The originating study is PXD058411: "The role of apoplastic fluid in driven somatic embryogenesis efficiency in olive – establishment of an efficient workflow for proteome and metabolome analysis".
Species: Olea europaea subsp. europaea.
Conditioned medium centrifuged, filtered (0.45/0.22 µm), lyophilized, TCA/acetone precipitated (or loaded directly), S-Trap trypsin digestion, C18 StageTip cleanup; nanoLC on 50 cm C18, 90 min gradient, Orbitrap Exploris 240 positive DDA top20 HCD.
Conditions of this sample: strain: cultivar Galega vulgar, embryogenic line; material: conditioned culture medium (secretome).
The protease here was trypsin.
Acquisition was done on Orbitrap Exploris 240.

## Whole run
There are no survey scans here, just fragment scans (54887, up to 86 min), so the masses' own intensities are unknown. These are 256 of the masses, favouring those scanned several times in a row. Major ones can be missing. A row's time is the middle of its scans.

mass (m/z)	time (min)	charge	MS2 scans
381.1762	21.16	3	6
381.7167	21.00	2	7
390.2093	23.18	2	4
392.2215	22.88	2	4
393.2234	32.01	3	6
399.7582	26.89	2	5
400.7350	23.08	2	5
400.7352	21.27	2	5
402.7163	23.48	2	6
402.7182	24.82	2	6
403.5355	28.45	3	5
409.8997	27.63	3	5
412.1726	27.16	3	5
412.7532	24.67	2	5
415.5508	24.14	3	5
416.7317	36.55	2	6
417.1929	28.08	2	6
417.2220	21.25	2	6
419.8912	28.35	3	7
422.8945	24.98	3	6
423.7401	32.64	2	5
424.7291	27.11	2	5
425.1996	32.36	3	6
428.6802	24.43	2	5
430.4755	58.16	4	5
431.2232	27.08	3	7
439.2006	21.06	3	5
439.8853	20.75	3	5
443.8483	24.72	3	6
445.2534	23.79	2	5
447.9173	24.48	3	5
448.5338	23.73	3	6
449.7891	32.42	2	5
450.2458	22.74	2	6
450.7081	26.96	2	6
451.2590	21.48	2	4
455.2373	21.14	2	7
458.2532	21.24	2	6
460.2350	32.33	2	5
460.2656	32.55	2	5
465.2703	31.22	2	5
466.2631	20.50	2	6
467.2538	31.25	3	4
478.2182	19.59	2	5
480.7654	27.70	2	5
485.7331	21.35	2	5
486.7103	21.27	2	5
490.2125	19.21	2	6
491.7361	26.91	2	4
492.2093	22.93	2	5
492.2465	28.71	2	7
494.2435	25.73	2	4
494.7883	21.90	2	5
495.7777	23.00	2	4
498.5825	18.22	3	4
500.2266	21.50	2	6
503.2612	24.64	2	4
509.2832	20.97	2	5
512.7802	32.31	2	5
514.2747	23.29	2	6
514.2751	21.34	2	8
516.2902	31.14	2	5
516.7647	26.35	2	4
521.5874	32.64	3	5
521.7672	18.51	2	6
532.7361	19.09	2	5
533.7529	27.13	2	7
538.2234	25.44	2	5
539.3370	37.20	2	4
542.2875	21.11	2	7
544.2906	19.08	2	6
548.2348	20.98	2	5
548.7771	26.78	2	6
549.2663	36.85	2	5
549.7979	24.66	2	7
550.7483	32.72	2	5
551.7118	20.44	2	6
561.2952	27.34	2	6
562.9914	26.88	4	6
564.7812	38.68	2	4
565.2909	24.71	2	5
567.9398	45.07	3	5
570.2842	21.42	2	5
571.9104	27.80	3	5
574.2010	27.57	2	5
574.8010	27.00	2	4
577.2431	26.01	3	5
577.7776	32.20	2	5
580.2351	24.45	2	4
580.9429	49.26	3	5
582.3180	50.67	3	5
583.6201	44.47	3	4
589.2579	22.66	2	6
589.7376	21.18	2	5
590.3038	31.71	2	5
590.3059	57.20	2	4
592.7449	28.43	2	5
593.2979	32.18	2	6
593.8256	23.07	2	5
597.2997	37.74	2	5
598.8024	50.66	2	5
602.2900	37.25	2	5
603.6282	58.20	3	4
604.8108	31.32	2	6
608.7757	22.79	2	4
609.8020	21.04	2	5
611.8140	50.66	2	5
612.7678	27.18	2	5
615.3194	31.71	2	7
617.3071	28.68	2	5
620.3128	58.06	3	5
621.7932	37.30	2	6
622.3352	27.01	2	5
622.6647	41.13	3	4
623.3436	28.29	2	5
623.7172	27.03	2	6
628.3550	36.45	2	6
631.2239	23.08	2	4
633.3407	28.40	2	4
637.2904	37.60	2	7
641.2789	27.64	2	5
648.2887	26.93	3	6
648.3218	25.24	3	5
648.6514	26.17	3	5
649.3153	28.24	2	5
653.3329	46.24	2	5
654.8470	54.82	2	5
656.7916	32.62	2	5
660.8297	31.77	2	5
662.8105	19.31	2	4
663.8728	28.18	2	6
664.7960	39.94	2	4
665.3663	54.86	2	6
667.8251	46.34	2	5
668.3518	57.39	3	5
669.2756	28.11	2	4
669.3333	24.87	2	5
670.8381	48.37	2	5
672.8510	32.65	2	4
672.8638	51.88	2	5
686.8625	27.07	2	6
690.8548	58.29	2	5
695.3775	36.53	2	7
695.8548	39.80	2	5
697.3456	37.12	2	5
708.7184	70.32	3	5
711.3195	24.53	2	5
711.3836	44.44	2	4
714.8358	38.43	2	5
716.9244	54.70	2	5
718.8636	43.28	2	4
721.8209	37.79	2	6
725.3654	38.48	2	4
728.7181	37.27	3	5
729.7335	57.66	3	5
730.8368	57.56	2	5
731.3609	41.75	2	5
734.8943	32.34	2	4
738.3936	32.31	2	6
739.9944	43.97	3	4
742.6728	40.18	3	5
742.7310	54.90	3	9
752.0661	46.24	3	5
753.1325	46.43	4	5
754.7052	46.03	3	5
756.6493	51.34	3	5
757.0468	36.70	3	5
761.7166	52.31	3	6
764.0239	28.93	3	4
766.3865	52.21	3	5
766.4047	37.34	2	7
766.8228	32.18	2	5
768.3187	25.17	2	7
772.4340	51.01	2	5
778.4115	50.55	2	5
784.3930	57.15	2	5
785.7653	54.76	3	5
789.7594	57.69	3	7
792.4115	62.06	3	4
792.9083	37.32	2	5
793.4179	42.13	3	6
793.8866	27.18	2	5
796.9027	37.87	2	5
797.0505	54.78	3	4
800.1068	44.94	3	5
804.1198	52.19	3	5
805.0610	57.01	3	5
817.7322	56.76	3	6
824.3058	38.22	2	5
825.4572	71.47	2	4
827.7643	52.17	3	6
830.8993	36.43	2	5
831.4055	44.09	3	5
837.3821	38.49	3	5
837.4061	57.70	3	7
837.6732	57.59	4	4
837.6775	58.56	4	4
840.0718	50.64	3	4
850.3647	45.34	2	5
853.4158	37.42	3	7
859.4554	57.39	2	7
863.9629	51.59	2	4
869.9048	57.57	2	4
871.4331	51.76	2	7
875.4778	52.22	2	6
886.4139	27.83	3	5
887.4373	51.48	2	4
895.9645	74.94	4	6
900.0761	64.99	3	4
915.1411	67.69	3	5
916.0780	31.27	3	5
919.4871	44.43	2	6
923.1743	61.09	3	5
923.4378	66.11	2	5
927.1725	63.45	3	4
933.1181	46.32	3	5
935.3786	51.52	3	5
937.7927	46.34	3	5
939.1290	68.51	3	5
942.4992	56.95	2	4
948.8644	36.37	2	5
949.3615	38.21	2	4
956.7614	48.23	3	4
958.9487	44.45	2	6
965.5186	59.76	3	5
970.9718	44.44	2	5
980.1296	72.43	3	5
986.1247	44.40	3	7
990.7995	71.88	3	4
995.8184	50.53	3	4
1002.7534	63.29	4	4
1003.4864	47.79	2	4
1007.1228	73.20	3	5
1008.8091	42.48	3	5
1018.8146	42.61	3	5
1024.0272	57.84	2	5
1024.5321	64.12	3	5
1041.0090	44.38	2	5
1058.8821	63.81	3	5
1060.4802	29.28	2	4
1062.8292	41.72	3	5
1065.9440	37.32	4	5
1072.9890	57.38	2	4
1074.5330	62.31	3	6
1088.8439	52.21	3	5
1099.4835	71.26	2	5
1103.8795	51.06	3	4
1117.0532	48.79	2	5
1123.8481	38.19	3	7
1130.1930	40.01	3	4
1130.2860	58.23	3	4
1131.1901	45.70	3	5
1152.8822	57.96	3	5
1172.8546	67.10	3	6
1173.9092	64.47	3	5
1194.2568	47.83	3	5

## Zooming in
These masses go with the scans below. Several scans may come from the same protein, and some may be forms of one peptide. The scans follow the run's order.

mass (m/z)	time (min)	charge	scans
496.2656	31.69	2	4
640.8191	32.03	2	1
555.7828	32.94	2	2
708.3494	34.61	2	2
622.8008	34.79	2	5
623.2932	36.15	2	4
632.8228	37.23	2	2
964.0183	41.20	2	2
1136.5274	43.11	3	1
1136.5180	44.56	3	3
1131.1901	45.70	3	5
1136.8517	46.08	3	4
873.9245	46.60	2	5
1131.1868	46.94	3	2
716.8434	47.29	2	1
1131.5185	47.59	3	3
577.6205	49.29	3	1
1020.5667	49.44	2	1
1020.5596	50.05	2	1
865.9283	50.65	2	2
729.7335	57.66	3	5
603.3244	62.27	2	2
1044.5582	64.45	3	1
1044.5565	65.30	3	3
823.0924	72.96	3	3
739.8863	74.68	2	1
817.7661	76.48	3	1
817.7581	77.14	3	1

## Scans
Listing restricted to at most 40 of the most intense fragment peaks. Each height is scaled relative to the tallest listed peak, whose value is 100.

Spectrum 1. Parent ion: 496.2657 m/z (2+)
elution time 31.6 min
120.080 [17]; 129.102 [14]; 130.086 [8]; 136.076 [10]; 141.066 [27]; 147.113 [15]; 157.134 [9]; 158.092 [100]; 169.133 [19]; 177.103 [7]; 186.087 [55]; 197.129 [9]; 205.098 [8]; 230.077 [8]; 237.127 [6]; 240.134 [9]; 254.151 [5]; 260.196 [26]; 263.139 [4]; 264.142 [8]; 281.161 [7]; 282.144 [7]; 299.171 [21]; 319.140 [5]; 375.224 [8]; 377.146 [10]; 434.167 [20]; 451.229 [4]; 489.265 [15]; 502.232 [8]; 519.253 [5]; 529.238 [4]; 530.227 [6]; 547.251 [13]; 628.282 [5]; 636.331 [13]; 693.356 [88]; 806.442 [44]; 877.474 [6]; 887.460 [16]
Explained peaks: 120.080 -> imm. F; 129.102 -> y1-H2O; 130.086 -> y1-NH3; 147.113 -> y1; 158.092 -> a2; 177.103 -> internal-GF-CO; 186.087 -> b2; 205.098 -> internal-GF; 230.077 -> internal-ND; 260.196 -> y2; 281.161 -> b3-H2O; 282.144 -> b3-NH3; 299.171 -> b3; 319.140 -> internal-GFN; 375.224 -> y3; 377.146 -> internal-FND; 434.167 -> internal-GFND; 489.265 -> y4; 636.331 -> y5; 693.356 -> y6; 806.442 -> y7; 877.474 -> y8
Candidate peptides: {"NALGFNDLK": 0.99}
Protein: glucan endo-1,3-beta-D-glucosidase (OLEA9_A078014, A0A8S0UNL5)

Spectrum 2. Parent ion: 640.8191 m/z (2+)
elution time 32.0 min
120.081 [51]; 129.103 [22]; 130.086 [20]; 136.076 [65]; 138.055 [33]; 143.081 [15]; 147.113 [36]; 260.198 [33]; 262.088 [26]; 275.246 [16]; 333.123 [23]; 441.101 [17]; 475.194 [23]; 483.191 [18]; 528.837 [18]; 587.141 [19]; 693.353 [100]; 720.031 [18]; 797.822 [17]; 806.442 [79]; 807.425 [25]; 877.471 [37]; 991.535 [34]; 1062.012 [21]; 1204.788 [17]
Relative to scan 1, the neutral mass is about 289.11 Da heavier. Recurring here: scan 1's y1, y2, y6, y7 and y8. Moved by the same mass: that scan's b2 to 475.194 (b5 here).
Explained peaks: 120.081 -> imm. F; 129.103 -> y1-H2O; 130.086 -> y1-NH3; 143.081 -> b2; 147.113 -> y1; 260.198 -> y2; 333.123 -> internal-AM[Oxidation]N; 475.194 -> b5; 693.353 -> y6; 806.442 -> y7; 877.471 -> y8; 991.535 -> y9
Candidate peptides: {"AAM[Oxidation]NALGFNDLK": 0.99}
Protein: glucan endo-1,3-beta-D-glucosidase (OLEA9_A078014, A0A8S0UNL5)

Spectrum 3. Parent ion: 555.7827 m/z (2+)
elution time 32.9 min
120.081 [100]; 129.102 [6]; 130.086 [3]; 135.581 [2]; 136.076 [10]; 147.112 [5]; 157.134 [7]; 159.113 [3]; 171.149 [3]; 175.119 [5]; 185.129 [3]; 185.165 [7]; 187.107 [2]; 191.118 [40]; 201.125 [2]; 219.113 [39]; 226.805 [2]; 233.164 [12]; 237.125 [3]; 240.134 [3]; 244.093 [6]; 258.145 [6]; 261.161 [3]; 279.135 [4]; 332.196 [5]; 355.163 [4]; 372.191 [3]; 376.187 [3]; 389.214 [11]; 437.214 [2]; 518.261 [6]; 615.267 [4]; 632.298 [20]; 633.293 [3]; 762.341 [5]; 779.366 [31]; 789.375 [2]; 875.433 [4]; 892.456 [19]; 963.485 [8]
Explained peaks: 120.081 -> imm. F; 129.102 -> y1-H2O; 130.086 -> y1-NH3; 147.112 -> y1; 157.134 -> internal-AL-CO; 185.129 -> internal-AL; 191.118 -> a2; 219.113 -> b2; 233.164 -> internal-LF-CO; 244.093 -> internal-NE; 258.145 -> y2-NH3; 261.161 -> internal-LF; 332.196 -> b3; 372.191 -> y3-NH3; 389.214 -> y3; 518.261 -> y4; 615.267 -> y5-NH3; 632.298 -> y5; 762.341 -> y6-NH3; 779.366 -> y6; 875.433 -> y7-NH3; 892.456 -> y7; 963.485 -> y8
Candidate peptides: {"FALFNENQK": 0.99}
Protein: glucan endo-1,3-beta-D-glucosidase (OLEA9_A078014, A0A8S0UNL5)

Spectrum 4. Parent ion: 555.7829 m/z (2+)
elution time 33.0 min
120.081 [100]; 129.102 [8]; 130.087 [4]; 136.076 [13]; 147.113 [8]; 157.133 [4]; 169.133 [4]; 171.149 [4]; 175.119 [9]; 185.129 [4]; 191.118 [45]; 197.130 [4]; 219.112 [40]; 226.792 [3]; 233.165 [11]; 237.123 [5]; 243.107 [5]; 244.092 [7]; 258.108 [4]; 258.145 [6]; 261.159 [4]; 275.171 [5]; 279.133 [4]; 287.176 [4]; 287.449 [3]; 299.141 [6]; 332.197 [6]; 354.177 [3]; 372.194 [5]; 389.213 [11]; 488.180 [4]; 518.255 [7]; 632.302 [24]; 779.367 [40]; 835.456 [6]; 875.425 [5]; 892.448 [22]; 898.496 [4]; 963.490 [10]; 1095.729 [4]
The same precursor as scan 3 and at about the same time. Recurring here: scan 3's b3, y1, y3, y4, y5, y6, y7 and y8.
Explained peaks: 120.081 -> imm. F; 129.102 -> y1-H2O; 130.087 -> y1-NH3; 147.113 -> y1; 157.133 -> internal-AL-CO; 185.129 -> internal-AL; 191.118 -> a2; 219.112 -> b2; 233.165 -> internal-LF-CO; 243.107 -> internal-NQ; 244.092 -> internal-NE; 258.145 -> y2-NH3; 261.159 -> internal-LF; 275.171 -> y2; 332.197 -> b3; 389.213 -> y3; 518.255 -> y4; 632.302 -> y5; 779.367 -> y6; 875.425 -> y7-NH3; 892.448 -> y7; 963.490 -> y8
Candidate peptides: {"FALFNENQK": 0.99}
Protein: glucan endo-1,3-beta-D-glucosidase (OLEA9_A078014, A0A8S0UNL5)

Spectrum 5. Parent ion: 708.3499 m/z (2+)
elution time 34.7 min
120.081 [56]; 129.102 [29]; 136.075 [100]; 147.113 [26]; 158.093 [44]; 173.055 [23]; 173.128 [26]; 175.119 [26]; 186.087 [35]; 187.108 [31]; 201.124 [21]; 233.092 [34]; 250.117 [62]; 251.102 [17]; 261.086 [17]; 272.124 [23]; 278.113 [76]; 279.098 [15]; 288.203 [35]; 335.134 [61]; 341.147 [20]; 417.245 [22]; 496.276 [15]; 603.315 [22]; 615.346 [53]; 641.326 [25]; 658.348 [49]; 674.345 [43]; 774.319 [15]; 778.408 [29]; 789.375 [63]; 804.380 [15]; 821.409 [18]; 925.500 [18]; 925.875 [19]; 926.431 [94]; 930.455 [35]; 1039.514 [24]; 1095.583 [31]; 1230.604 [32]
Explained peaks: 120.081 -> imm. F; 129.102 -> y1-H2O; 136.075 -> imm. Y; 147.113 -> y1; 250.117 -> a2; 261.086 -> b2-NH3; 278.113 -> b2; 335.134 -> b3; 341.147 -> internal-PNE; 641.326 -> y5-NH3; 658.348 -> y5; 804.380 -> y6-NH3; 821.409 -> y6
Candidate peptides: {"NYGLFYPNEK[Carbamyl]K": 0.90}
Protein: glucan endo-1,3-beta-D-glucosidase (OLEA9_A078014, A0A8S0UNL5)

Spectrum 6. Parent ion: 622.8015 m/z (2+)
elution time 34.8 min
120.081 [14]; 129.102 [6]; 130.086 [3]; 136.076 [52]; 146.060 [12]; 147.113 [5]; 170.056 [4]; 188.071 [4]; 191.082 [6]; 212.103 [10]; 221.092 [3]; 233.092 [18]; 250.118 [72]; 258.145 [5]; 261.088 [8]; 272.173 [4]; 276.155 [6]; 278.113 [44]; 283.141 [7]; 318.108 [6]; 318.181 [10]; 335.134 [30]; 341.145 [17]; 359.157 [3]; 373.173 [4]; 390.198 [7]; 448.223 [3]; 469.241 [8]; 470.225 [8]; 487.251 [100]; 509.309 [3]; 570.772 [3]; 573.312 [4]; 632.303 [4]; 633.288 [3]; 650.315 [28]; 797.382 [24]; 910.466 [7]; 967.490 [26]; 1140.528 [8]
Against scan 5, this peptide measures about 171.10 Da lighter. Shared peaks include scan 5's b2, b3 and y1. Moved by the same mass: that scan's y5 to 487.251 (y4 here), y6 to 650.315 (y5 here).
Explained peaks: 120.081 -> imm. F; 129.102 -> y1-H2O; 130.086 -> y1-NH3; 136.076 -> imm. Y; 147.113 -> y1; 212.103 -> internal-PN; 221.092 -> internal-YG; 250.118 -> a2; 258.145 -> y2-H2O; 261.088 -> b2-NH3; 276.155 -> y2; 278.113 -> b2; 318.108 -> b3-NH3; 318.181 -> internal-GLF; 335.134 -> b3; 341.145 -> internal-PNE; 373.173 -> y3-NH3; 390.198 -> y3; 448.223 -> b4; 469.241 -> y4-H2O; 470.225 -> y4-NH3; 487.251 -> y4; 632.303 -> y5-H2O; 633.288 -> y5-NH3; 650.315 -> y5; 797.382 -> y6; 910.466 -> y7; 967.490 -> y8
Candidate peptides: {"NYGLFYPNEK": 0.99}
Protein: glucan endo-1,3-beta-D-glucosidase (OLEA9_A078014, A0A8S0UNL5)

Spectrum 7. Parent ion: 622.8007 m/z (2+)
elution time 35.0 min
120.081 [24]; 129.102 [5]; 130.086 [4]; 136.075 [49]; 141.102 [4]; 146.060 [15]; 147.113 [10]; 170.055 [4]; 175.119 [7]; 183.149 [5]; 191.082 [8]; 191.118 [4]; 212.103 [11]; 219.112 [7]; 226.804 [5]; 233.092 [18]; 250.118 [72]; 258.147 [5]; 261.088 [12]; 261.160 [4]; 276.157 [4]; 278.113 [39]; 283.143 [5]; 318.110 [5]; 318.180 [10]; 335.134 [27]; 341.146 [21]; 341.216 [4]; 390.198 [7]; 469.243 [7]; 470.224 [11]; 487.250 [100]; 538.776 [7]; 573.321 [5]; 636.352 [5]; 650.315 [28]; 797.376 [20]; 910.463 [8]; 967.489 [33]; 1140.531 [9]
The same precursor as scan 6 and at about the same time. Shared peaks include scan 6's y1, y2, y3, y4, y5, y6, y7 and y8.
Explained peaks: 120.081 -> imm. F; 129.102 -> y1-H2O; 130.086 -> y1-NH3; 136.075 -> imm. Y; 147.113 -> y1; 212.103 -> internal-PN; 250.118 -> a2; 258.147 -> y2-H2O; 261.088 -> b2-NH3; 261.160 -> internal-LF; 276.157 -> y2; 278.113 -> b2; 318.110 -> b3-NH3; 318.180 -> internal-GLF; 335.134 -> b3; 341.146 -> internal-PNE; 390.198 -> y3; 469.243 -> y4-H2O; 470.224 -> y4-NH3; 487.250 -> y4; 650.315 -> y5; 797.376 -> y6; 910.463 -> y7; 967.489 -> y8
Candidate peptides: {"NYGLFYPNEK": 0.99}
Protein: glucan endo-1,3-beta-D-glucosidase (OLEA9_A078014, A0A8S0UNL5)

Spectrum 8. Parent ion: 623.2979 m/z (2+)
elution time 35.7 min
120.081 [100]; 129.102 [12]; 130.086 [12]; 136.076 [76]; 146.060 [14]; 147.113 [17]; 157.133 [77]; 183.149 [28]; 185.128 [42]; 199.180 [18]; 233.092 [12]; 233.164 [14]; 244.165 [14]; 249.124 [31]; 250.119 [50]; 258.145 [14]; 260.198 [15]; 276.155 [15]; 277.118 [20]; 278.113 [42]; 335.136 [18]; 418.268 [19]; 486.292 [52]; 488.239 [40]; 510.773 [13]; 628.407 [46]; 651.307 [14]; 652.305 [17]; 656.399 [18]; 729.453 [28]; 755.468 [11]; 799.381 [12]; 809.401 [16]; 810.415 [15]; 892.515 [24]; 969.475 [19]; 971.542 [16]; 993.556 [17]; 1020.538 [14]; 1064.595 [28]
Against scan 6, this peptide measures about 0.99 Da heavier. Shared peaks include scan 6's b2, b3, y1 and y2. Shifted by that mass: that scan's y4 to 488.239, y5 to 651.307.
Explained peaks: 120.081 -> imm. F; 129.102 -> y1-H2O; 130.086 -> y1-NH3; 136.076 -> imm. Y; 147.113 -> y1; 250.119 -> a2; 258.145 -> y2-H2O; 276.155 -> y2; 278.113 -> b2; 335.136 -> b3; 488.239 -> y4; 651.307 -> y5
Candidate peptides: {"NYGLFYPN[Deamidated]EK": 0.98}
Protein: glucan endo-1,3-beta-D-glucosidase (OLEA9_A078014, A0A8S0UNL5)

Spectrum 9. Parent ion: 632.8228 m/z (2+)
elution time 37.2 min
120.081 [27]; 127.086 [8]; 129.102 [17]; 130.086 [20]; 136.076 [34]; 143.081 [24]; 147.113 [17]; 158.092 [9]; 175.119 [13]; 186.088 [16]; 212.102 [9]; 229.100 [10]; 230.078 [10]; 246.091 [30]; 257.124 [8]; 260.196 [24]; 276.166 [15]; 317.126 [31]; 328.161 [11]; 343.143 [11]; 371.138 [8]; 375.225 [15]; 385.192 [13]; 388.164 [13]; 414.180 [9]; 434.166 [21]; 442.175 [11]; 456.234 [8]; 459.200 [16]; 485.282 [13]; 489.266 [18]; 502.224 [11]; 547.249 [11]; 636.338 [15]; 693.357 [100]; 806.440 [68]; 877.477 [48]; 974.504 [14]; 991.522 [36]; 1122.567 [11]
Compared with scan 2, the neutral mass is about 15.99 Da lighter. The peaks in common include that scan's b2, y1, y2, y6, y7, y8 and y9. Moved by the same mass: scan 2's b5 to 459.200.
Explained peaks: 120.081 -> imm. F; 129.102 -> y1-H2O; 130.086 -> y1-NH3; 143.081 -> b2; 147.113 -> y1; 158.092 -> internal-NA-CO; 186.088 -> internal-NA; 230.078 -> internal-ND; 246.091 -> internal-MN; 260.196 -> y2; 317.126 -> internal-AMN; 371.138 -> b4-NH3; 375.225 -> y3; 388.164 -> b4; 434.166 -> internal-GFND; 442.175 -> b5-NH3; 459.200 -> b5; 489.266 -> y4; 636.338 -> y5; 693.357 -> y6; 806.440 -> y7; 877.477 -> y8; 974.504 -> y9-NH3; 991.522 -> y9; 1122.567 -> y10
Candidate peptides: {"AAMNALGFNDLK": 0.99}
Protein: glucan endo-1,3-beta-D-glucosidase (OLEA9_A078014, A0A8S0UNL5)

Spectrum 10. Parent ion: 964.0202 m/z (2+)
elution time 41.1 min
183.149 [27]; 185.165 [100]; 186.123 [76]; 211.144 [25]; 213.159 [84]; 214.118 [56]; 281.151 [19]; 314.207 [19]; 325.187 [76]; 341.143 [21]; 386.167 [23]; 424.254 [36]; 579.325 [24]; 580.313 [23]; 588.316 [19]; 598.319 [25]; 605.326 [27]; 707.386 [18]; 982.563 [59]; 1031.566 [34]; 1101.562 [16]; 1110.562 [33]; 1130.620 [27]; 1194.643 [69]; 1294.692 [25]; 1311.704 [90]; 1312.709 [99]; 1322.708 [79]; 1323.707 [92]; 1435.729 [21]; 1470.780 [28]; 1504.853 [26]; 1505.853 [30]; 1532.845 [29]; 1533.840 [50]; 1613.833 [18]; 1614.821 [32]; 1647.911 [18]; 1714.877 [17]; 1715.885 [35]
Explained peaks: 183.149 -> internal-PL-CO; 185.165 -> a2; 186.123 -> internal-NV-CO; 211.144 -> internal-PL; 213.159 -> b2; 214.118 -> internal-NV; 281.151 -> y2; 314.207 -> b3; 325.187 -> internal-PLN; 341.143 -> internal-PDQ; 424.254 -> internal-PLNV; 579.325 -> internal-PLRPD; 598.319 -> b7-H2O; 605.326 -> y5; 707.386 -> internal-PLRPDQ; 982.563 -> b10; 1101.562 -> y9; 1194.643 -> b12; 1294.692 -> y11-NH3; 1311.704 -> y11; 1312.709 -> y11 iso1; 1322.708 -> b13; 1323.707 -> b13 iso1; 1504.853 -> a15; 1505.853 -> a15 iso1; 1532.845 -> b15; 1533.840 -> b15 iso1; 1613.833 -> y15; 1714.877 -> y16; 1715.885 -> y16 iso1
Candidate peptides: {"VLTGSGTPLRPDQPLNVY": 0.99}
Protein: glucan endo-1,3-beta-D-glucosidase (OLEA9_A078014, A0A8S0UNL5)

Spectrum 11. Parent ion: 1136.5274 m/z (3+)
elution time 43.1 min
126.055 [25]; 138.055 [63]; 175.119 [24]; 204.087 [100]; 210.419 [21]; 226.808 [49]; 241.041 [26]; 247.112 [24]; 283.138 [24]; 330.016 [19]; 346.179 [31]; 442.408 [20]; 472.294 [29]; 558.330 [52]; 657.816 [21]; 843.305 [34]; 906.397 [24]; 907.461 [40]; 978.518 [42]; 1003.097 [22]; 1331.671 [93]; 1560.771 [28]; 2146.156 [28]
Explained peaks: 175.119 -> y1; 247.112 -> b2; 283.138 -> internal-PAN; 346.179 -> b3; 558.330 -> y5; 657.816 -> y13-NH3++; 906.397 -> b8; 907.461 -> y8; 978.518 -> y9; 1331.671 -> y13; 1560.771 -> y16
Candidate peptides: {"M[Oxidation]VVSETGWPSNGDENEVGATPANAAAYN[Deamidated]GNLVR": 0.85, "something unlisted": 0.15}
Protein: glucan endo-1,3-beta-D-glucosidase (OLEA9_A078014, A0A8S0UNL5)

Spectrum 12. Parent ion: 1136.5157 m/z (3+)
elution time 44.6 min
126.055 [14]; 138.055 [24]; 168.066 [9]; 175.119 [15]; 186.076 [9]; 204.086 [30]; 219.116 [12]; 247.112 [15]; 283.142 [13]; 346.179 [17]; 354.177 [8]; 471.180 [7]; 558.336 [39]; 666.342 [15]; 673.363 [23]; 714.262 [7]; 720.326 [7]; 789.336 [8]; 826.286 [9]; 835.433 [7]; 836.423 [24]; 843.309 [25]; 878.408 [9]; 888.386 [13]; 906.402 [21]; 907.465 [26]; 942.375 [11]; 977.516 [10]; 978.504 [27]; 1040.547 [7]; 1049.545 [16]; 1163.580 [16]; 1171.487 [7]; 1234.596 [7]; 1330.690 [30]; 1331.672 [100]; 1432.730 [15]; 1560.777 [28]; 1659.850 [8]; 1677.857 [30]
The same precursor as scan 11, but 2 min later. Recurring here: scan 11's b3, b8, y1, y5, y8, y9, y13 and y16.
Explained peaks: 175.119 -> y1; 219.116 -> a2; 247.112 -> b2; 283.142 -> internal-PAN; 346.179 -> b3; 354.177 -> internal-PANA; 471.180 -> internal-PSNGD; 558.336 -> y5; 666.342 -> y13++; 673.363 -> y6; 720.326 -> b7; 836.423 -> y7; 878.408 -> a8; 888.386 -> b8-H2O; 906.402 -> b8; 907.465 -> y8; 978.504 -> y9; 1049.545 -> y10; 1163.580 -> y11; 1331.672 -> y13; 1432.730 -> y14; 1560.777 -> y16; 1659.850 -> y17
Candidate peptides: {"M[Oxidation]VVSETGWPSNGDENEVGATPANAAAYN[Deamidated]GNLVR": 0.98}
Protein: glucan endo-1,3-beta-D-glucosidase (OLEA9_A078014, A0A8S0UNL5)

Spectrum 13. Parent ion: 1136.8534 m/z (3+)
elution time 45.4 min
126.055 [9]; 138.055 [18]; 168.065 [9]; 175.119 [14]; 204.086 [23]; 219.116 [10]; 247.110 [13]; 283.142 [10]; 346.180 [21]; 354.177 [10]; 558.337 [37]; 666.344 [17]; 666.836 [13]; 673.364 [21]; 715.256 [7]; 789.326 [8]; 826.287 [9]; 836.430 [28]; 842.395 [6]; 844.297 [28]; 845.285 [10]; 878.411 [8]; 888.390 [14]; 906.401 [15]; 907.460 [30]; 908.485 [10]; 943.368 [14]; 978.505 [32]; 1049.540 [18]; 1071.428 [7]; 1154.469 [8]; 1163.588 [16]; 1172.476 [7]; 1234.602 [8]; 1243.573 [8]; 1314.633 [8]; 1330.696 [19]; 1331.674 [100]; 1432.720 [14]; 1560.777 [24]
Explained peaks: 175.119 -> y1; 219.116 -> a2; 247.110 -> b2; 283.142 -> internal-PAN; 346.180 -> b3; 354.177 -> internal-PANA; 558.337 -> y5; 666.344 -> y13++; 673.364 -> y6; 836.430 -> y7; 878.411 -> a8; 888.390 -> b8-H2O; 906.401 -> b8; 907.460 -> y8; 978.505 -> y9; 1049.540 -> y10; 1163.588 -> y11; 1314.633 -> y13-NH3; 1331.674 -> y13; 1432.720 -> y14; 1560.777 -> y16
Candidate peptides: {"M[Oxidation]VVSETGWPSNGDENEVGATPANAAAYN[Deamidated]GNLVR via the M+1 peak": 0.90}
Protein: glucan endo-1,3-beta-D-glucosidase (OLEA9_A078014, A0A8S0UNL5)

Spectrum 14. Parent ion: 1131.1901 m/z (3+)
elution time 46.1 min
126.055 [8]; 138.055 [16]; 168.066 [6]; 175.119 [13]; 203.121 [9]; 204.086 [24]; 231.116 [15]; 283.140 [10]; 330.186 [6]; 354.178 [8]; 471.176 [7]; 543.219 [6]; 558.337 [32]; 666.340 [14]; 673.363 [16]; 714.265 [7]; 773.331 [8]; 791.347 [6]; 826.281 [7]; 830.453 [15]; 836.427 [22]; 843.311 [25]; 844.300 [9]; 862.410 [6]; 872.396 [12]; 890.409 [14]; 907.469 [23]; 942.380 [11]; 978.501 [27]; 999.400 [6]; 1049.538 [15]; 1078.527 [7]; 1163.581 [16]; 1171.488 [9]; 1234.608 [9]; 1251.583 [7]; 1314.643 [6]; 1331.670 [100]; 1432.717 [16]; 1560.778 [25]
Against scan 12, the neutral mass is about 15.98 Da lighter. The peaks in common include that scan's y8, y9, y10, y11, y13, y13++, y14 and y16. Shifted by that mass: scan 12's b8 to 890.409.
Explained peaks: 175.119 -> y1; 203.121 -> a2; 231.116 -> b2; 283.140 -> internal-PAN; 330.186 -> b3; 354.178 -> internal-PANA; 558.337 -> y5; 666.340 -> y13++; 673.363 -> y6; 836.427 -> y7; 862.410 -> a8; 872.396 -> b8-H2O; 890.409 -> b8; 907.469 -> y8; 978.501 -> y9; 1049.538 -> y10; 1163.581 -> y11; 1234.608 -> y12; 1251.583 -> y25++; 1314.643 -> y13-NH3; 1331.670 -> y13; 1432.717 -> y14; 1560.778 -> y16
Candidate peptides: {"MVVSETGWPSNGDENEVGATPANAAAYN[Deamidated]GNLVR": 0.90}
Protein: glucan endo-1,3-beta-D-glucosidase (OLEA9_A078014, A0A8S0UNL5)

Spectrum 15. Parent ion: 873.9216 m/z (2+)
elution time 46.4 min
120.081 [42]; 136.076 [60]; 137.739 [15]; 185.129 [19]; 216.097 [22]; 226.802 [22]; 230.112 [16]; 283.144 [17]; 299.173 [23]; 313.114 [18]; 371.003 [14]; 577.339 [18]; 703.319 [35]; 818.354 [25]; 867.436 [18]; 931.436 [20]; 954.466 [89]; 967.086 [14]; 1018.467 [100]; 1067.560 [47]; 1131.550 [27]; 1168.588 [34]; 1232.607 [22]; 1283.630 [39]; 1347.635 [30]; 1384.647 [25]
Explained peaks: 120.081 -> imm. F; 136.076 -> imm. Y; 185.129 -> b2; 216.097 -> internal-NT; 299.173 -> b3; 703.319 -> y5; 818.354 -> y6; 867.436 -> y7-CH4SO; 931.436 -> y7; 954.466 -> y8-CH4SO; 1018.467 -> y8; 1067.560 -> y9-CH4SO; 1131.550 -> y9; 1232.607 -> y10; 1283.630 -> y11-CH4SO; 1347.635 -> y11
Candidate peptides: {"IANTDTISLDYAM[Oxidation]FR": 0.99}
Protein: glucan endo-1,3-beta-D-glucosidase (OLEA9_A078014, A0A8S0UNL5)

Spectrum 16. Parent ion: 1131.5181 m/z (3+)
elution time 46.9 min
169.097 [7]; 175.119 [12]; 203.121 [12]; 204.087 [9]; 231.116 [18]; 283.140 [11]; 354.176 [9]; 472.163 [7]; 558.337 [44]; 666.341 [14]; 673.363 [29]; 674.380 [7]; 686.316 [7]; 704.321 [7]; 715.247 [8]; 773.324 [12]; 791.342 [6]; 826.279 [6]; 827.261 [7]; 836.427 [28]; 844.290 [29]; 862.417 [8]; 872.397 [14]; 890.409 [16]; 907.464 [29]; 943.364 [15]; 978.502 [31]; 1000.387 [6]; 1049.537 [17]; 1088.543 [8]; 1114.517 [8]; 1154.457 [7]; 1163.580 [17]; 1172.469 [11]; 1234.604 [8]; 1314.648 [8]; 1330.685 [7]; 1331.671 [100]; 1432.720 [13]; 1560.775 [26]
Explained peaks: 169.097 -> internal-PA; 175.119 -> y1; 203.121 -> a2; 231.116 -> b2; 283.140 -> internal-PAN; 354.176 -> internal-PANA; 558.337 -> y5; 666.341 -> y13++; 673.363 -> y6; 686.316 -> b7-H2O; 836.427 -> y7; 862.417 -> a8; 872.397 -> b8-H2O; 890.409 -> b8; 907.464 -> y8; 978.502 -> y9; 1049.537 -> y10; 1163.580 -> y11; 1314.648 -> y13-NH3; 1331.671 -> y13; 1432.720 -> y14; 1560.775 -> y16
Candidate peptides: {"MVVSETGWPSNGDENEVGATPANAAAYN[Deamidated]GNLVR via the M+1 peak": 0.90}
Protein: glucan endo-1,3-beta-D-glucosidase (OLEA9_A078014, A0A8S0UNL5)

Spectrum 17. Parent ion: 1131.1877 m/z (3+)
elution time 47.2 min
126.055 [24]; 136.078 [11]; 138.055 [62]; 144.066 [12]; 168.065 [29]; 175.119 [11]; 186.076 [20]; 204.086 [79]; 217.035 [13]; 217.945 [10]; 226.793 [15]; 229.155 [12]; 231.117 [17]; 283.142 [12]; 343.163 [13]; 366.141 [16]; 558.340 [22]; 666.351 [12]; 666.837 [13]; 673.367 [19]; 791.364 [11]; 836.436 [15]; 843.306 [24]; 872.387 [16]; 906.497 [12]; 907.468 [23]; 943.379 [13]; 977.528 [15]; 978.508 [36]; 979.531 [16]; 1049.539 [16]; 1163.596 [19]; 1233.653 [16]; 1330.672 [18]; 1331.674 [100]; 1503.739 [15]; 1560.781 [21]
The same precursor as scan 14. Recurring here: scan 14's y7, y8, y9, y10, y11, y13, y13++ and y16.
Explained peaks: 136.078 -> imm. Y; 175.119 -> y1; 231.117 -> b2; 283.142 -> internal-PAN; 343.163 -> internal-NEV; 558.340 -> y5; 666.351 -> y13++; 673.367 -> y6; 836.436 -> y7; 872.387 -> b8-H2O; 907.468 -> y8; 978.508 -> y9; 1049.539 -> y10; 1163.596 -> y11; 1331.674 -> y13; 1503.739 -> y15; 1560.781 -> y16
Candidate peptides: {"MVVSETGWPSNGDENEVGATPANAAAYN[Deamidated]GNLVR": 0.90}
Protein: glucan endo-1,3-beta-D-glucosidase (OLEA9_A078014, A0A8S0UNL5)

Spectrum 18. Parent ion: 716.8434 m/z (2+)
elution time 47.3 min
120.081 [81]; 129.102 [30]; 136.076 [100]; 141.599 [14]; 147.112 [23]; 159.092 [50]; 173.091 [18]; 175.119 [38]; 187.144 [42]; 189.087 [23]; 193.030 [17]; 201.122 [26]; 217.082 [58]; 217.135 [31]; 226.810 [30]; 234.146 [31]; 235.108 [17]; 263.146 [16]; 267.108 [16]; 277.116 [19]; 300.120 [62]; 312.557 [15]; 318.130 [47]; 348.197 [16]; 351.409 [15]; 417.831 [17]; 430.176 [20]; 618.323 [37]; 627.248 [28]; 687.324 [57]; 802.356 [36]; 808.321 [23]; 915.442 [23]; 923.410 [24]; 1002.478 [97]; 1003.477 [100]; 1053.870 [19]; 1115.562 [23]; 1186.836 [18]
Explained peaks: 120.081 -> imm. F; 136.076 -> imm. Y; 175.119 -> y1; 189.087 -> a2; 201.122 -> internal-IS; 217.082 -> b2; 235.108 -> internal-YA; 300.120 -> b3-H2O; 318.130 -> b3; 687.324 -> y5; 802.356 -> y6; 915.442 -> y7; 1002.478 -> y8; 1003.477 -> y8 iso1; 1115.562 -> y9
Candidate peptides: {"TDTISLDYAMFR": 0.99}
Protein: glucan endo-1,3-beta-D-glucosidase (OLEA9_A078014, A0A8S0UNL5)

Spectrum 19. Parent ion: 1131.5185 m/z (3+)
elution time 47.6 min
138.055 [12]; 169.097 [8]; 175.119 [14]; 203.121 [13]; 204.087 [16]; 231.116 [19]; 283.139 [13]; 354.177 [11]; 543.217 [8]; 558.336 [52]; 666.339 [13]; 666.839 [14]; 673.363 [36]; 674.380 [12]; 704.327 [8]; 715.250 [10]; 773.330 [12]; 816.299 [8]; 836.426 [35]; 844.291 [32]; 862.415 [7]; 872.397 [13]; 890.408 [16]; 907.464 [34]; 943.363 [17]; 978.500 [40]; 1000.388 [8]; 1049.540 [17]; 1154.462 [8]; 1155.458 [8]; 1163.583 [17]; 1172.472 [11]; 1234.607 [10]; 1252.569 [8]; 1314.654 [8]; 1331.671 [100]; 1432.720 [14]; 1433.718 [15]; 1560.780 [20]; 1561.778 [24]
Explained peaks: 169.097 -> internal-PA; 175.119 -> y1; 203.121 -> a2; 231.116 -> b2; 283.139 -> internal-PAN; 354.177 -> internal-PANA; 558.336 -> y5; 666.339 -> y13++; 666.839 -> y13++ iso1; 673.363 -> y6; 704.327 -> b7; 836.426 -> y7; 862.415 -> a8; 872.397 -> b8-H2O; 890.408 -> b8; 907.464 -> y8; 978.500 -> y9; 1049.540 -> y10; 1163.583 -> y11; 1234.607 -> y12; 1314.654 -> y13-NH3; 1331.671 -> y13; 1432.720 -> y14; 1433.718 -> y14 iso1; 1560.780 -> y16; 1561.778 -> y16 iso1
Candidate peptides: {"MVVSETGWPSNGDENEVGATPANAAAYN[Deamidated]GNLVR via the M+1 peak": 0.75, "something unlisted": 0.25}
Protein: glucan endo-1,3-beta-D-glucosidase (OLEA9_A078014, A0A8S0UNL5), if the peptide is right

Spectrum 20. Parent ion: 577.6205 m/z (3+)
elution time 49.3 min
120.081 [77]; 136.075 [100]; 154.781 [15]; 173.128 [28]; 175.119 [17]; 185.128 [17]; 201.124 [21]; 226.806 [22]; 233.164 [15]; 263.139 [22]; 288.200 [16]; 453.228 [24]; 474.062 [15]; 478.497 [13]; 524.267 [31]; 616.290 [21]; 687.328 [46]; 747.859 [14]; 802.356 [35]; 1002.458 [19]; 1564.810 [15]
Compared with scan 15, this peptide measures about 15.99 Da lighter. Shared peaks include scan 15's b2. Moved by the same mass: that scan's y5 to 687.328, y6 to 802.356, y8 to 1002.458.
Explained peaks: 120.081 -> imm. F; 136.075 -> imm. Y; 173.128 -> internal-IS-CO; 175.119 -> y1; 185.128 -> b2; 201.124 -> internal-IS; 453.228 -> y3; 524.267 -> y4; 616.290 -> b6; 687.328 -> y5; 802.356 -> y6; 1002.458 -> y8
Candidate peptides: {"IANTDTISLDYAMFR": 0.99}
Protein: glucan endo-1,3-beta-D-glucosidase (OLEA9_A078014, A0A8S0UNL5)

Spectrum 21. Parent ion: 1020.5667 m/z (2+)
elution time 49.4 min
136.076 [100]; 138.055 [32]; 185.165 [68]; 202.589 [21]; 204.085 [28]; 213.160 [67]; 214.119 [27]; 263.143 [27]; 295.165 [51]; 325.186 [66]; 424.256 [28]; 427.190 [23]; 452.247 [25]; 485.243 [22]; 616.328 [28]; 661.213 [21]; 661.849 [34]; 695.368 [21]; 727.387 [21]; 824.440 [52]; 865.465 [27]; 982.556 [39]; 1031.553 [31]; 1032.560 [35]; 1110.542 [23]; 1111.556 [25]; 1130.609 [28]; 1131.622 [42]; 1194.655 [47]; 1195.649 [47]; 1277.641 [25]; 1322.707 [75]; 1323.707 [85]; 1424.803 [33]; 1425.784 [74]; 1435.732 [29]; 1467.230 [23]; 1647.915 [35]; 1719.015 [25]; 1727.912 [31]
Compared with scan 10, this peptide measures about 113.09 Da heavier. Recurring here: scan 10's b2, b10, b12 and b13. Moved by the same mass: scan 10's y11 to 1424.803 (y12 here).
Explained peaks: 136.076 -> imm. Y; 185.165 -> a2; 213.160 -> b2; 295.165 -> y2; 325.186 -> internal-PLN; 424.256 -> internal-PLNV; 616.328 -> b7; 661.849 -> b13++; 695.368 -> b8-H2O; 982.556 -> b10; 1194.655 -> b12; 1195.649 -> b12 iso1; 1322.707 -> b13; 1323.707 -> b13 iso1; 1424.803 -> y12; 1727.912 -> b17-H2O
Candidate peptides: {"VLTGSGTPLRPDQPLNVYL": 0.80, "something unlisted": 0.20}
Protein: glucan endo-1,3-beta-D-glucosidase (OLEA9_A078014, A0A8S0UNL5), if the peptide is right

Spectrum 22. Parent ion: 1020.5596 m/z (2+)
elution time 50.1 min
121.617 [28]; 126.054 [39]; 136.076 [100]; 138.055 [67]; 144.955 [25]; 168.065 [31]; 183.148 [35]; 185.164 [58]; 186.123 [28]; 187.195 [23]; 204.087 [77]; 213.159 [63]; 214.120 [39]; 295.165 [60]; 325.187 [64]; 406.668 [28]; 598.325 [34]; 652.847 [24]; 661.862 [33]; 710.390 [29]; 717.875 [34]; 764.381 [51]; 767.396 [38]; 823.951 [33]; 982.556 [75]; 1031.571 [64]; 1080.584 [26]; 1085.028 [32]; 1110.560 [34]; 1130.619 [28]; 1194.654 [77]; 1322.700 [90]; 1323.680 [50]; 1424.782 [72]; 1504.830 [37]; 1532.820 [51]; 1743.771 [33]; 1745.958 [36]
Compared with scan 10, the neutral mass is about 113.08 Da heavier. The peaks in common include scan 10's b2, b10, b12, b13 and b15. Moved by the same mass: scan 10's y11 to 1424.782 (y12 here).
Explained peaks: 136.076 -> imm. Y; 185.164 -> a2; 186.123 -> internal-NV-CO; 213.159 -> b2; 214.120 -> internal-NV; 295.165 -> y2; 325.187 -> internal-PLN; 598.325 -> b7-H2O; 652.847 -> b13-H2O++; 661.862 -> b13++; 710.390 -> b14++; 823.951 -> b16++; 982.556 -> b10; 1194.654 -> b12; 1322.700 -> b13; 1424.782 -> y12; 1532.820 -> b15; 1745.958 -> b17
Candidate peptides: {"VLTGSGTPLRPDQPLNVYL": 0.99}
Protein: glucan endo-1,3-beta-D-glucosidase (OLEA9_A078014, A0A8S0UNL5)

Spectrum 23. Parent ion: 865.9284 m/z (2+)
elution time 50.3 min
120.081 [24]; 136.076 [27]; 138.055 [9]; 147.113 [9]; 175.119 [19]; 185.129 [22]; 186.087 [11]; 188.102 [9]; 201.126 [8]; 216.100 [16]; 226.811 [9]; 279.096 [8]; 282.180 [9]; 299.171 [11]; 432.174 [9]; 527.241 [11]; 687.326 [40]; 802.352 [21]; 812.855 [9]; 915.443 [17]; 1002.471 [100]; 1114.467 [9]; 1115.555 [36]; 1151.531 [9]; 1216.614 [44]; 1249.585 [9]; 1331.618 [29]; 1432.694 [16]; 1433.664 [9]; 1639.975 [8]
Same neutral mass as scan 20, in a different charge state. The peaks in common include that scan's b2, y1, y5, y6 and y8.
Explained peaks: 120.081 -> imm. F; 136.076 -> imm. Y; 175.119 -> y1; 185.129 -> b2; 186.087 -> internal-AN; 279.096 -> internal-DY; 299.171 -> b3; 432.174 -> internal-NTDT; 687.326 -> y5; 802.352 -> y6; 915.443 -> y7; 1002.471 -> y8; 1115.555 -> y9; 1216.614 -> y10; 1331.618 -> y11; 1432.694 -> y12
Candidate peptides: {"IANTDTISLDYAMFR": 0.99}
Protein: glucan endo-1,3-beta-D-glucosidase (OLEA9_A078014, A0A8S0UNL5)

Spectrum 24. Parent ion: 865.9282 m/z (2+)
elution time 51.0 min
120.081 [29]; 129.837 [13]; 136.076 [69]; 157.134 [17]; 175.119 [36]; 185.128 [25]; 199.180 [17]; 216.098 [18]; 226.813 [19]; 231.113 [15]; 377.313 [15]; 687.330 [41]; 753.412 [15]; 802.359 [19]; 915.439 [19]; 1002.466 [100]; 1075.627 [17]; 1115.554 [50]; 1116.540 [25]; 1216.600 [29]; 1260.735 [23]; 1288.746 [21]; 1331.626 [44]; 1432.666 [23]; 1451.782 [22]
The same precursor as scan 23. Shared peaks include scan 23's y5, y6, y7, y8, y9, y10, y11 and y12.
Explained peaks: 120.081 -> imm. F; 136.076 -> imm. Y; 157.134 -> a2; 175.119 -> y1; 185.128 -> b2; 216.098 -> internal-NT; 687.330 -> y5; 802.359 -> y6; 915.439 -> y7; 1002.466 -> y8; 1115.554 -> y9; 1216.600 -> y10; 1331.626 -> y11; 1432.666 -> y12
Candidate peptides: {"IANTDTISLDYAMFR": 0.99}
Protein: glucan endo-1,3-beta-D-glucosidase (OLEA9_A078014, A0A8S0UNL5)

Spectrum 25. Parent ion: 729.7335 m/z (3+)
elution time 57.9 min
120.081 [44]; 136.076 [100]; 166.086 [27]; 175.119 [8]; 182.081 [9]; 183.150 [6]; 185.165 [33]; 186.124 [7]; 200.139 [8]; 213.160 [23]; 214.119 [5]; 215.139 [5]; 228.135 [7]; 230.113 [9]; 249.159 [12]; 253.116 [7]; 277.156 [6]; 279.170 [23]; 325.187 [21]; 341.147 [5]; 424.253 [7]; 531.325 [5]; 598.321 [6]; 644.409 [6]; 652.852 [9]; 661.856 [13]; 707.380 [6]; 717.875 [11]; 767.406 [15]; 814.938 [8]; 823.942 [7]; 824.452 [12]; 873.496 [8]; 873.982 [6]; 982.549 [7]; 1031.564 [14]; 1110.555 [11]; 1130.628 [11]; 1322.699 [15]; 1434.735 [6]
Against scan 22, the neutral mass is about 147.07 Da heavier. Recurring here: scan 22's b2, b13, b13++ and b16++.
Explained peaks: 120.081 -> imm. F; 136.076 -> imm. Y; 166.086 -> y1; 185.165 -> a2; 186.124 -> internal-NV-CO; 200.139 -> internal-LN-CO; 213.160 -> b2; 214.119 -> internal-NV; 215.139 -> internal-LT; 228.135 -> internal-LN; 249.159 -> internal-YL-CO; 277.156 -> internal-YL; 279.170 -> y2; 325.187 -> internal-PLN; 341.147 -> internal-PDQ; 424.253 -> internal-PLNV; 598.321 -> b7-H2O; 652.852 -> b13-H2O++; 661.856 -> b13++; 707.380 -> internal-PLRPDQ; 814.938 -> b16-H2O++; 823.942 -> b16++; 1322.699 -> b13
Candidate peptides: {"VLTGSGTPLRPDQPLNVYLF": 0.90}
Protein: glucan endo-1,3-beta-D-glucosidase (OLEA9_A078014, A0A8S0UNL5)

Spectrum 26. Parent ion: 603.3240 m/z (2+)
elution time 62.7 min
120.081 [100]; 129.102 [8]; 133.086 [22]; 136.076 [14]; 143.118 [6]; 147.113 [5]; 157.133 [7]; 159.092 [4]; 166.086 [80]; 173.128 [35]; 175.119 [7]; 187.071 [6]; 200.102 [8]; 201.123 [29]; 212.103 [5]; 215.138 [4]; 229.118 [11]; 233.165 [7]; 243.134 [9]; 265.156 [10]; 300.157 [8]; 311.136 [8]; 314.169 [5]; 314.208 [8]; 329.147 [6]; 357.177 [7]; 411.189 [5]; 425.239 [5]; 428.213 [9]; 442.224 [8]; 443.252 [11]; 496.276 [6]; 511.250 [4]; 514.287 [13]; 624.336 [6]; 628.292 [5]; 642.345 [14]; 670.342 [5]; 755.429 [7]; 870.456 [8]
Explained peaks: 120.081 -> imm. F; 166.086 -> y1; 173.128 -> a2; 187.071 -> internal-DA; 200.102 -> internal-AQ; 201.123 -> b2; 215.138 -> internal-LE-CO; 229.118 -> internal-ID; 243.134 -> internal-LE; 265.156 -> y2; 300.157 -> internal-IDA; 311.136 -> internal-EAQ-H2O; 314.169 -> internal-LEA; 314.208 -> b3; 329.147 -> internal-EAQ; 357.177 -> internal-QID; 425.239 -> b4-H2O; 428.213 -> internal-AQID; 443.252 -> b4; 496.276 -> b5-H2O; 514.287 -> b5; 624.336 -> b6-H2O; 642.345 -> b6; 755.429 -> b7; 870.456 -> b8
Candidate peptides: {"SLLEAQIDAVF": 0.99}
Protein: glucan endo-1,3-beta-D-glucosidase (OLEA9_A078014, A0A8S0UNL5)

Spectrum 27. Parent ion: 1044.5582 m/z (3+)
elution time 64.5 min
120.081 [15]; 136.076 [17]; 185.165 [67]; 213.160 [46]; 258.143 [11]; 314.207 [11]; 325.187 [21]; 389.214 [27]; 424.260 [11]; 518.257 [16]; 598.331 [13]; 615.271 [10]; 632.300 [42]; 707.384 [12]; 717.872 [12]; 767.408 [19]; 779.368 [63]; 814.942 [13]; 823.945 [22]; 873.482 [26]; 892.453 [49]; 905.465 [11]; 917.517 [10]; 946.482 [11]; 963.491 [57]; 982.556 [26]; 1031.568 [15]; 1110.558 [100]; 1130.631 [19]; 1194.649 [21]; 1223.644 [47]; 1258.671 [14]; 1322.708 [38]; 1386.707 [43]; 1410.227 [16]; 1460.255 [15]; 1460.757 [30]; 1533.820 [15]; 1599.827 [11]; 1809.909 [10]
Compared with scan 25, this peptide measures about 944.47 Da heavier. The peaks in common include scan 25's b2, b13 and b16++. Shifted by that mass: that scan's y1 to 1110.558 (y9 here), y2 to 1223.644 (y10 here).
Explained peaks: 120.081 -> imm. F; 136.076 -> imm. Y; 185.165 -> a2; 213.160 -> b2; 258.143 -> y2-NH3; 314.207 -> b3; 325.187 -> internal-PLN; 389.214 -> y3; 518.257 -> y4; 615.271 -> y5-NH3; 632.300 -> y5; 707.384 -> internal-PLRPDQ; 779.368 -> y6; 814.942 -> b16-H2O++; 823.945 -> b16++; 873.482 -> b17++; 892.453 -> y7; 963.491 -> y8; 1110.558 -> y9; 1194.649 -> b12; 1223.644 -> y10; 1258.671 -> y21++; 1322.708 -> b13; 1386.707 -> y11; 1460.255 -> y26++; 1460.757 -> y26++ iso1; 1599.827 -> y13
Candidate peptides: {"VLTGSGTPLRPDQPLNVYLFALFNENQK": 0.99}
Protein: glucan endo-1,3-beta-D-glucosidase (OLEA9_A078014, A0A8S0UNL5)

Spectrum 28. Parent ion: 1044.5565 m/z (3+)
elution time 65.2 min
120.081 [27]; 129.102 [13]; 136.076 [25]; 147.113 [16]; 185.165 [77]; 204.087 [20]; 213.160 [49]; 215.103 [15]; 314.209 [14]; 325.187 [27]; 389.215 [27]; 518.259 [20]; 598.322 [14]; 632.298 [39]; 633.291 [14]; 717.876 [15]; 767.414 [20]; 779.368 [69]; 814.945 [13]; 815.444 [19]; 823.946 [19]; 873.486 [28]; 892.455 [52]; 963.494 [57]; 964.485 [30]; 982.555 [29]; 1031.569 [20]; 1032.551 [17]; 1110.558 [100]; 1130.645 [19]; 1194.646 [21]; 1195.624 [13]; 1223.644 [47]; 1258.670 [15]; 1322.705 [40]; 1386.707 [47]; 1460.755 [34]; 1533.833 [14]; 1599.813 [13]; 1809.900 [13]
Same precursor as scan 27. Recurring here: that scan's y6, y7, y8, y9, y10, y11, y13 and y21++.
Explained peaks: 120.081 -> imm. F; 129.102 -> y1-H2O; 136.076 -> imm. Y; 147.113 -> y1; 185.165 -> a2; 213.160 -> b2; 314.209 -> b3; 325.187 -> internal-PLN; 389.215 -> y3; 518.259 -> y4; 598.322 -> b7-H2O; 632.298 -> y5; 779.368 -> y6; 814.945 -> b16-H2O++; 815.444 -> b16-H2O++ iso1; 823.946 -> b16++; 873.486 -> b17++; 892.455 -> y7; 963.494 -> y8; 1110.558 -> y9; 1194.646 -> b12; 1223.644 -> y10; 1258.670 -> y21++; 1322.705 -> b13; 1386.707 -> y11; 1599.813 -> y13
Candidate peptides: {"VLTGSGTPLRPDQPLNVYLFALFNENQK": 0.99}
Protein: glucan endo-1,3-beta-D-glucosidase (OLEA9_A078014, A0A8S0UNL5)

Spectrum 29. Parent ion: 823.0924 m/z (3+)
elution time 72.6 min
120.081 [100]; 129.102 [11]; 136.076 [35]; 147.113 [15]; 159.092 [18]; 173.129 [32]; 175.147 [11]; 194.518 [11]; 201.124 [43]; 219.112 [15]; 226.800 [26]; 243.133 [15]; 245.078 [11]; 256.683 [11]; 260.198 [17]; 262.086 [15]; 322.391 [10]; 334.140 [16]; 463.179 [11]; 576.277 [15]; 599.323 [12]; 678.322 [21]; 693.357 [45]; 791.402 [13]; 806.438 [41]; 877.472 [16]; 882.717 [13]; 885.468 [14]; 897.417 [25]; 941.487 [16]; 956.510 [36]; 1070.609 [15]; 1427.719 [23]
Relative to scan 2, the neutral mass is about 1186.63 Da heavier. The peaks in common include that scan's y1, y2, y6, y7 and y8.
Explained peaks: 120.081 -> imm. F; 129.102 -> y1-H2O; 147.113 -> y1; 173.129 -> a2; 201.124 -> b2; 219.112 -> internal-FA; 243.133 -> internal-LE; 260.198 -> y2; 262.086 -> internal-M[Oxidation]N; 693.357 -> y6; 806.438 -> y7; 877.472 -> y8; 941.487 -> b9; 1427.719 -> y13
Candidate peptides: {"SLLEAQIDAVFAAM[Oxidation]NALGFNDLK": 0.90}
Protein: glucan endo-1,3-beta-D-glucosidase (OLEA9_A078014, A0A8S0UNL5)

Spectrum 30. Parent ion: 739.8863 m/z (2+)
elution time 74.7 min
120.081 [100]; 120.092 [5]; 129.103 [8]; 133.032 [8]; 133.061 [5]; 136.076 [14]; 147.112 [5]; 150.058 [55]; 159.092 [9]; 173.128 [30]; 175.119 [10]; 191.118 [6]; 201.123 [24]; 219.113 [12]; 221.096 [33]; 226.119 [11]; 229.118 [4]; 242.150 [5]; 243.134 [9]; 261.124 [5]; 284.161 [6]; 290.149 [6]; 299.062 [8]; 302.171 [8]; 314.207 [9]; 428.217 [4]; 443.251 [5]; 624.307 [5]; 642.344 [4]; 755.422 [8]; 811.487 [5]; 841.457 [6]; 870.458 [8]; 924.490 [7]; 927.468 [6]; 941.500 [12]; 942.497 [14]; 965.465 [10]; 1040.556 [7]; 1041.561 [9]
Relative to scan 26, this peptide measures about 273.12 Da heavier. The peaks in common include scan 26's b2, b3, b4, b6, b7 and b8.
Explained peaks: 120.081 -> imm. F; 150.058 -> y1; 173.128 -> a2; 191.118 -> internal-FA-CO; 201.123 -> b2; 219.113 -> internal-FA; 221.096 -> y2; 229.118 -> internal-ID; 242.150 -> internal-QI; 243.134 -> internal-LE; 290.149 -> internal-FAA; 314.207 -> b3; 428.217 -> internal-AQID; 443.251 -> b4; 642.344 -> b6; 755.422 -> b7; 870.458 -> b8; 941.500 -> b9; 942.497 -> b9 iso1; 965.465 -> y9; 1040.556 -> b10; 1041.561 -> b10 iso1
Candidate peptides: {"SLLEAQIDAVFAAM": 0.99}
Protein: glucan endo-1,3-beta-D-glucosidase (OLEA9_A078014, A0A8S0UNL5)

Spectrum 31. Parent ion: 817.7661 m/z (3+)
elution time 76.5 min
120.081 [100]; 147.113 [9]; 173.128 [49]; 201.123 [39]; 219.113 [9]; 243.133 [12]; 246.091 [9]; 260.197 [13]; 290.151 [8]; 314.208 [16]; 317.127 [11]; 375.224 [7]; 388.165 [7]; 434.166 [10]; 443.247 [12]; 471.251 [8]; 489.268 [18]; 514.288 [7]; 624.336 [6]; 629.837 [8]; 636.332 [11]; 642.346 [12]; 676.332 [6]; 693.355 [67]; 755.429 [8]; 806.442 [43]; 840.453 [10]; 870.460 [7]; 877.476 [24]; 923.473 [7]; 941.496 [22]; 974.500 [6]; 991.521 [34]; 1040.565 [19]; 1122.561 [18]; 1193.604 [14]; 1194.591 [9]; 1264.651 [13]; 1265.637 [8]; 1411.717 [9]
Against scan 29, the neutral mass is about 15.98 Da lighter. Shared peaks include scan 29's b2, b9, y1, y2, y6, y7 and y8. Shifted by that mass: scan 29's y13 to 1411.717.
Explained peaks: 120.081 -> imm. F; 147.113 -> y1; 173.128 -> a2; 201.123 -> b2; 219.113 -> internal-FA; 243.133 -> internal-LE; 246.091 -> internal-MN; 260.197 -> y2; 290.151 -> internal-FAA; 314.208 -> b3; 317.127 -> internal-AMN; 375.224 -> y3; 388.165 -> internal-AAMN; 434.166 -> internal-GFND; 443.247 -> b4; 471.251 -> y4-H2O; 489.268 -> y4; 514.288 -> b5; 624.336 -> b6-H2O; 636.332 -> y5; 642.346 -> b6; 676.332 -> y6-NH3; 693.355 -> y6; 755.429 -> b7; 806.442 -> y7; 870.460 -> b8; 877.476 -> y8; 923.473 -> b9-H2O; 941.496 -> b9; 974.500 -> y9-NH3; 991.521 -> y9; 1040.565 -> b10; 1122.561 -> y10; 1193.604 -> y11; 1264.651 -> y12; 1411.717 -> y13
Candidate peptides: {"SLLEAQIDAVFAAMNALGFNDLK": 0.90}
Protein: glucan endo-1,3-beta-D-glucosidase (OLEA9_A078014, A0A8S0UNL5)

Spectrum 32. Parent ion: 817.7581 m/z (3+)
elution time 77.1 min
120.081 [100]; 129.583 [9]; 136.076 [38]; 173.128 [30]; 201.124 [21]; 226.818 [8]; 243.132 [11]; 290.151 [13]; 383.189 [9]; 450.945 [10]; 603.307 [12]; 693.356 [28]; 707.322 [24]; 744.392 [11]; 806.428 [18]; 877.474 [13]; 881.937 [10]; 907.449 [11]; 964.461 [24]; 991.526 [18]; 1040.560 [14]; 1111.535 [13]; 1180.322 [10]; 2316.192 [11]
Same precursor as scan 31. The peaks in common include scan 31's b2, b10, y6, y7, y8 and y9.
Explained peaks: 120.081 -> imm. F; 173.128 -> a2; 201.124 -> b2; 243.132 -> internal-LE; 290.151 -> internal-FAA; 693.356 -> y6; 806.428 -> y7; 877.474 -> y8; 991.526 -> y9; 1040.560 -> b10
Candidate peptides: {"SLLEAQIDAVFAAMNALGFNDLK": 0.90}
Protein: glucan endo-1,3-beta-D-glucosidase (OLEA9_A078014, A0A8S0UNL5)

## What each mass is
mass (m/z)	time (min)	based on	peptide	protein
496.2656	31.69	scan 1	NALGFNDLK	glucan endo-1,3-beta-D-glucosidase (A0A8S0UNL5)
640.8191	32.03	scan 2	AAM[Oxidation]NALGFNDLK	glucan endo-1,3-beta-D-glucosidase (A0A8S0UNL5)
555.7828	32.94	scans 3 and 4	FALFNENQK	glucan endo-1,3-beta-D-glucosidase (A0A8S0UNL5)
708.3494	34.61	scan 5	NYGLFYPNEK[Carbamyl]K	glucan endo-1,3-beta-D-glucosidase (A0A8S0UNL5)
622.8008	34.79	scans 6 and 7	NYGLFYPNEK	glucan endo-1,3-beta-D-glucosidase (A0A8S0UNL5)
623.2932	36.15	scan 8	NYGLFYPN[Deamidated]EK	glucan endo-1,3-beta-D-glucosidase (A0A8S0UNL5)
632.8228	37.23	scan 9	AAMNALGFNDLK	glucan endo-1,3-beta-D-glucosidase (A0A8S0UNL5)
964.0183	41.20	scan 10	VLTGSGTPLRPDQPLNVY	glucan endo-1,3-beta-D-glucosidase (A0A8S0UNL5)
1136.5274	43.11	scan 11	M[Oxidation]VVSETGWPSNGDENEVGATPANAAAYN[Deamidated]GNLVR	glucan endo-1,3-beta-D-glucosidase (A0A8S0UNL5)
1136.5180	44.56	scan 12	M[Oxidation]VVSETGWPSNGDENEVGATPANAAAYN[Deamidated]GNLVR	glucan endo-1,3-beta-D-glucosidase (A0A8S0UNL5)
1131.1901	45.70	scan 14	MVVSETGWPSNGDENEVGATPANAAAYN[Deamidated]GNLVR	glucan endo-1,3-beta-D-glucosidase (A0A8S0UNL5)
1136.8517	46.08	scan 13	M[Oxidation]VVSETGWPSNGDENEVGATPANAAAYN[Deamidated]GNLVR via the M+1 peak	glucan endo-1,3-beta-D-glucosidase (A0A8S0UNL5)
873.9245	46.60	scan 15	IANTDTISLDYAM[Oxidation]FR	glucan endo-1,3-beta-D-glucosidase (A0A8S0UNL5)
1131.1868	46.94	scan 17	MVVSETGWPSNGDENEVGATPANAAAYN[Deamidated]GNLVR	glucan endo-1,3-beta-D-glucosidase (A0A8S0UNL5)
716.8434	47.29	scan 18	TDTISLDYAMFR	glucan endo-1,3-beta-D-glucosidase (A0A8S0UNL5)
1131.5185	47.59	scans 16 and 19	MVVSETGWPSNGDENEVGATPANAAAYN[Deamidated]GNLVR via the M+1 peak	glucan endo-1,3-beta-D-glucosidase (A0A8S0UNL5)
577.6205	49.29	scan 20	IANTDTISLDYAMFR	glucan endo-1,3-beta-D-glucosidase (A0A8S0UNL5)
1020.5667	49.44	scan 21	VLTGSGTPLRPDQPLNVYL (uncertain)	glucan endo-1,3-beta-D-glucosidase (A0A8S0UNL5), if the peptide is right
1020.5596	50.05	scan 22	VLTGSGTPLRPDQPLNVYL	glucan endo-1,3-beta-D-glucosidase (A0A8S0UNL5)
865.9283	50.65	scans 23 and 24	IANTDTISLDYAMFR	glucan endo-1,3-beta-D-glucosidase (A0A8S0UNL5)
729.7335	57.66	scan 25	VLTGSGTPLRPDQPLNVYLF	glucan endo-1,3-beta-D-glucosidase (A0A8S0UNL5)
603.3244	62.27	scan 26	SLLEAQIDAVF	glucan endo-1,3-beta-D-glucosidase (A0A8S0UNL5)
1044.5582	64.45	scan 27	VLTGSGTPLRPDQPLNVYLFALFNENQK	glucan endo-1,3-beta-D-glucosidase (A0A8S0UNL5)
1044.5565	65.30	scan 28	VLTGSGTPLRPDQPLNVYLFALFNENQK	glucan endo-1,3-beta-D-glucosidase (A0A8S0UNL5)
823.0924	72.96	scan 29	SLLEAQIDAVFAAM[Oxidation]NALGFNDLK	glucan endo-1,3-beta-D-glucosidase (A0A8S0UNL5)
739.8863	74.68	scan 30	SLLEAQIDAVFAAM	glucan endo-1,3-beta-D-glucosidase (A0A8S0UNL5)
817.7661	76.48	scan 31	SLLEAQIDAVFAAMNALGFNDLK	glucan endo-1,3-beta-D-glucosidase (A0A8S0UNL5)
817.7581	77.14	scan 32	SLLEAQIDAVFAAMNALGFNDLK	glucan endo-1,3-beta-D-glucosidase (A0A8S0UNL5)

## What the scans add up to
- Scans 1, 2, 3, 4, 5, 6, 7, 8, 9, 10, 11, 12, 13, 14, 15, 16, 17, 18, 20, 22, 23, 24, 25, 26, 27, 28, 29, 30, 31 and 32: 15 peptides of glucan endo-1,3-beta-D-glucosidase (OLEA9_A078014, A0A8S0UNL5). These scans cover residues 208-222, 238-293, 295-322 and 330-340 of its 474 residues. Scans 19 and 21 may belong here too.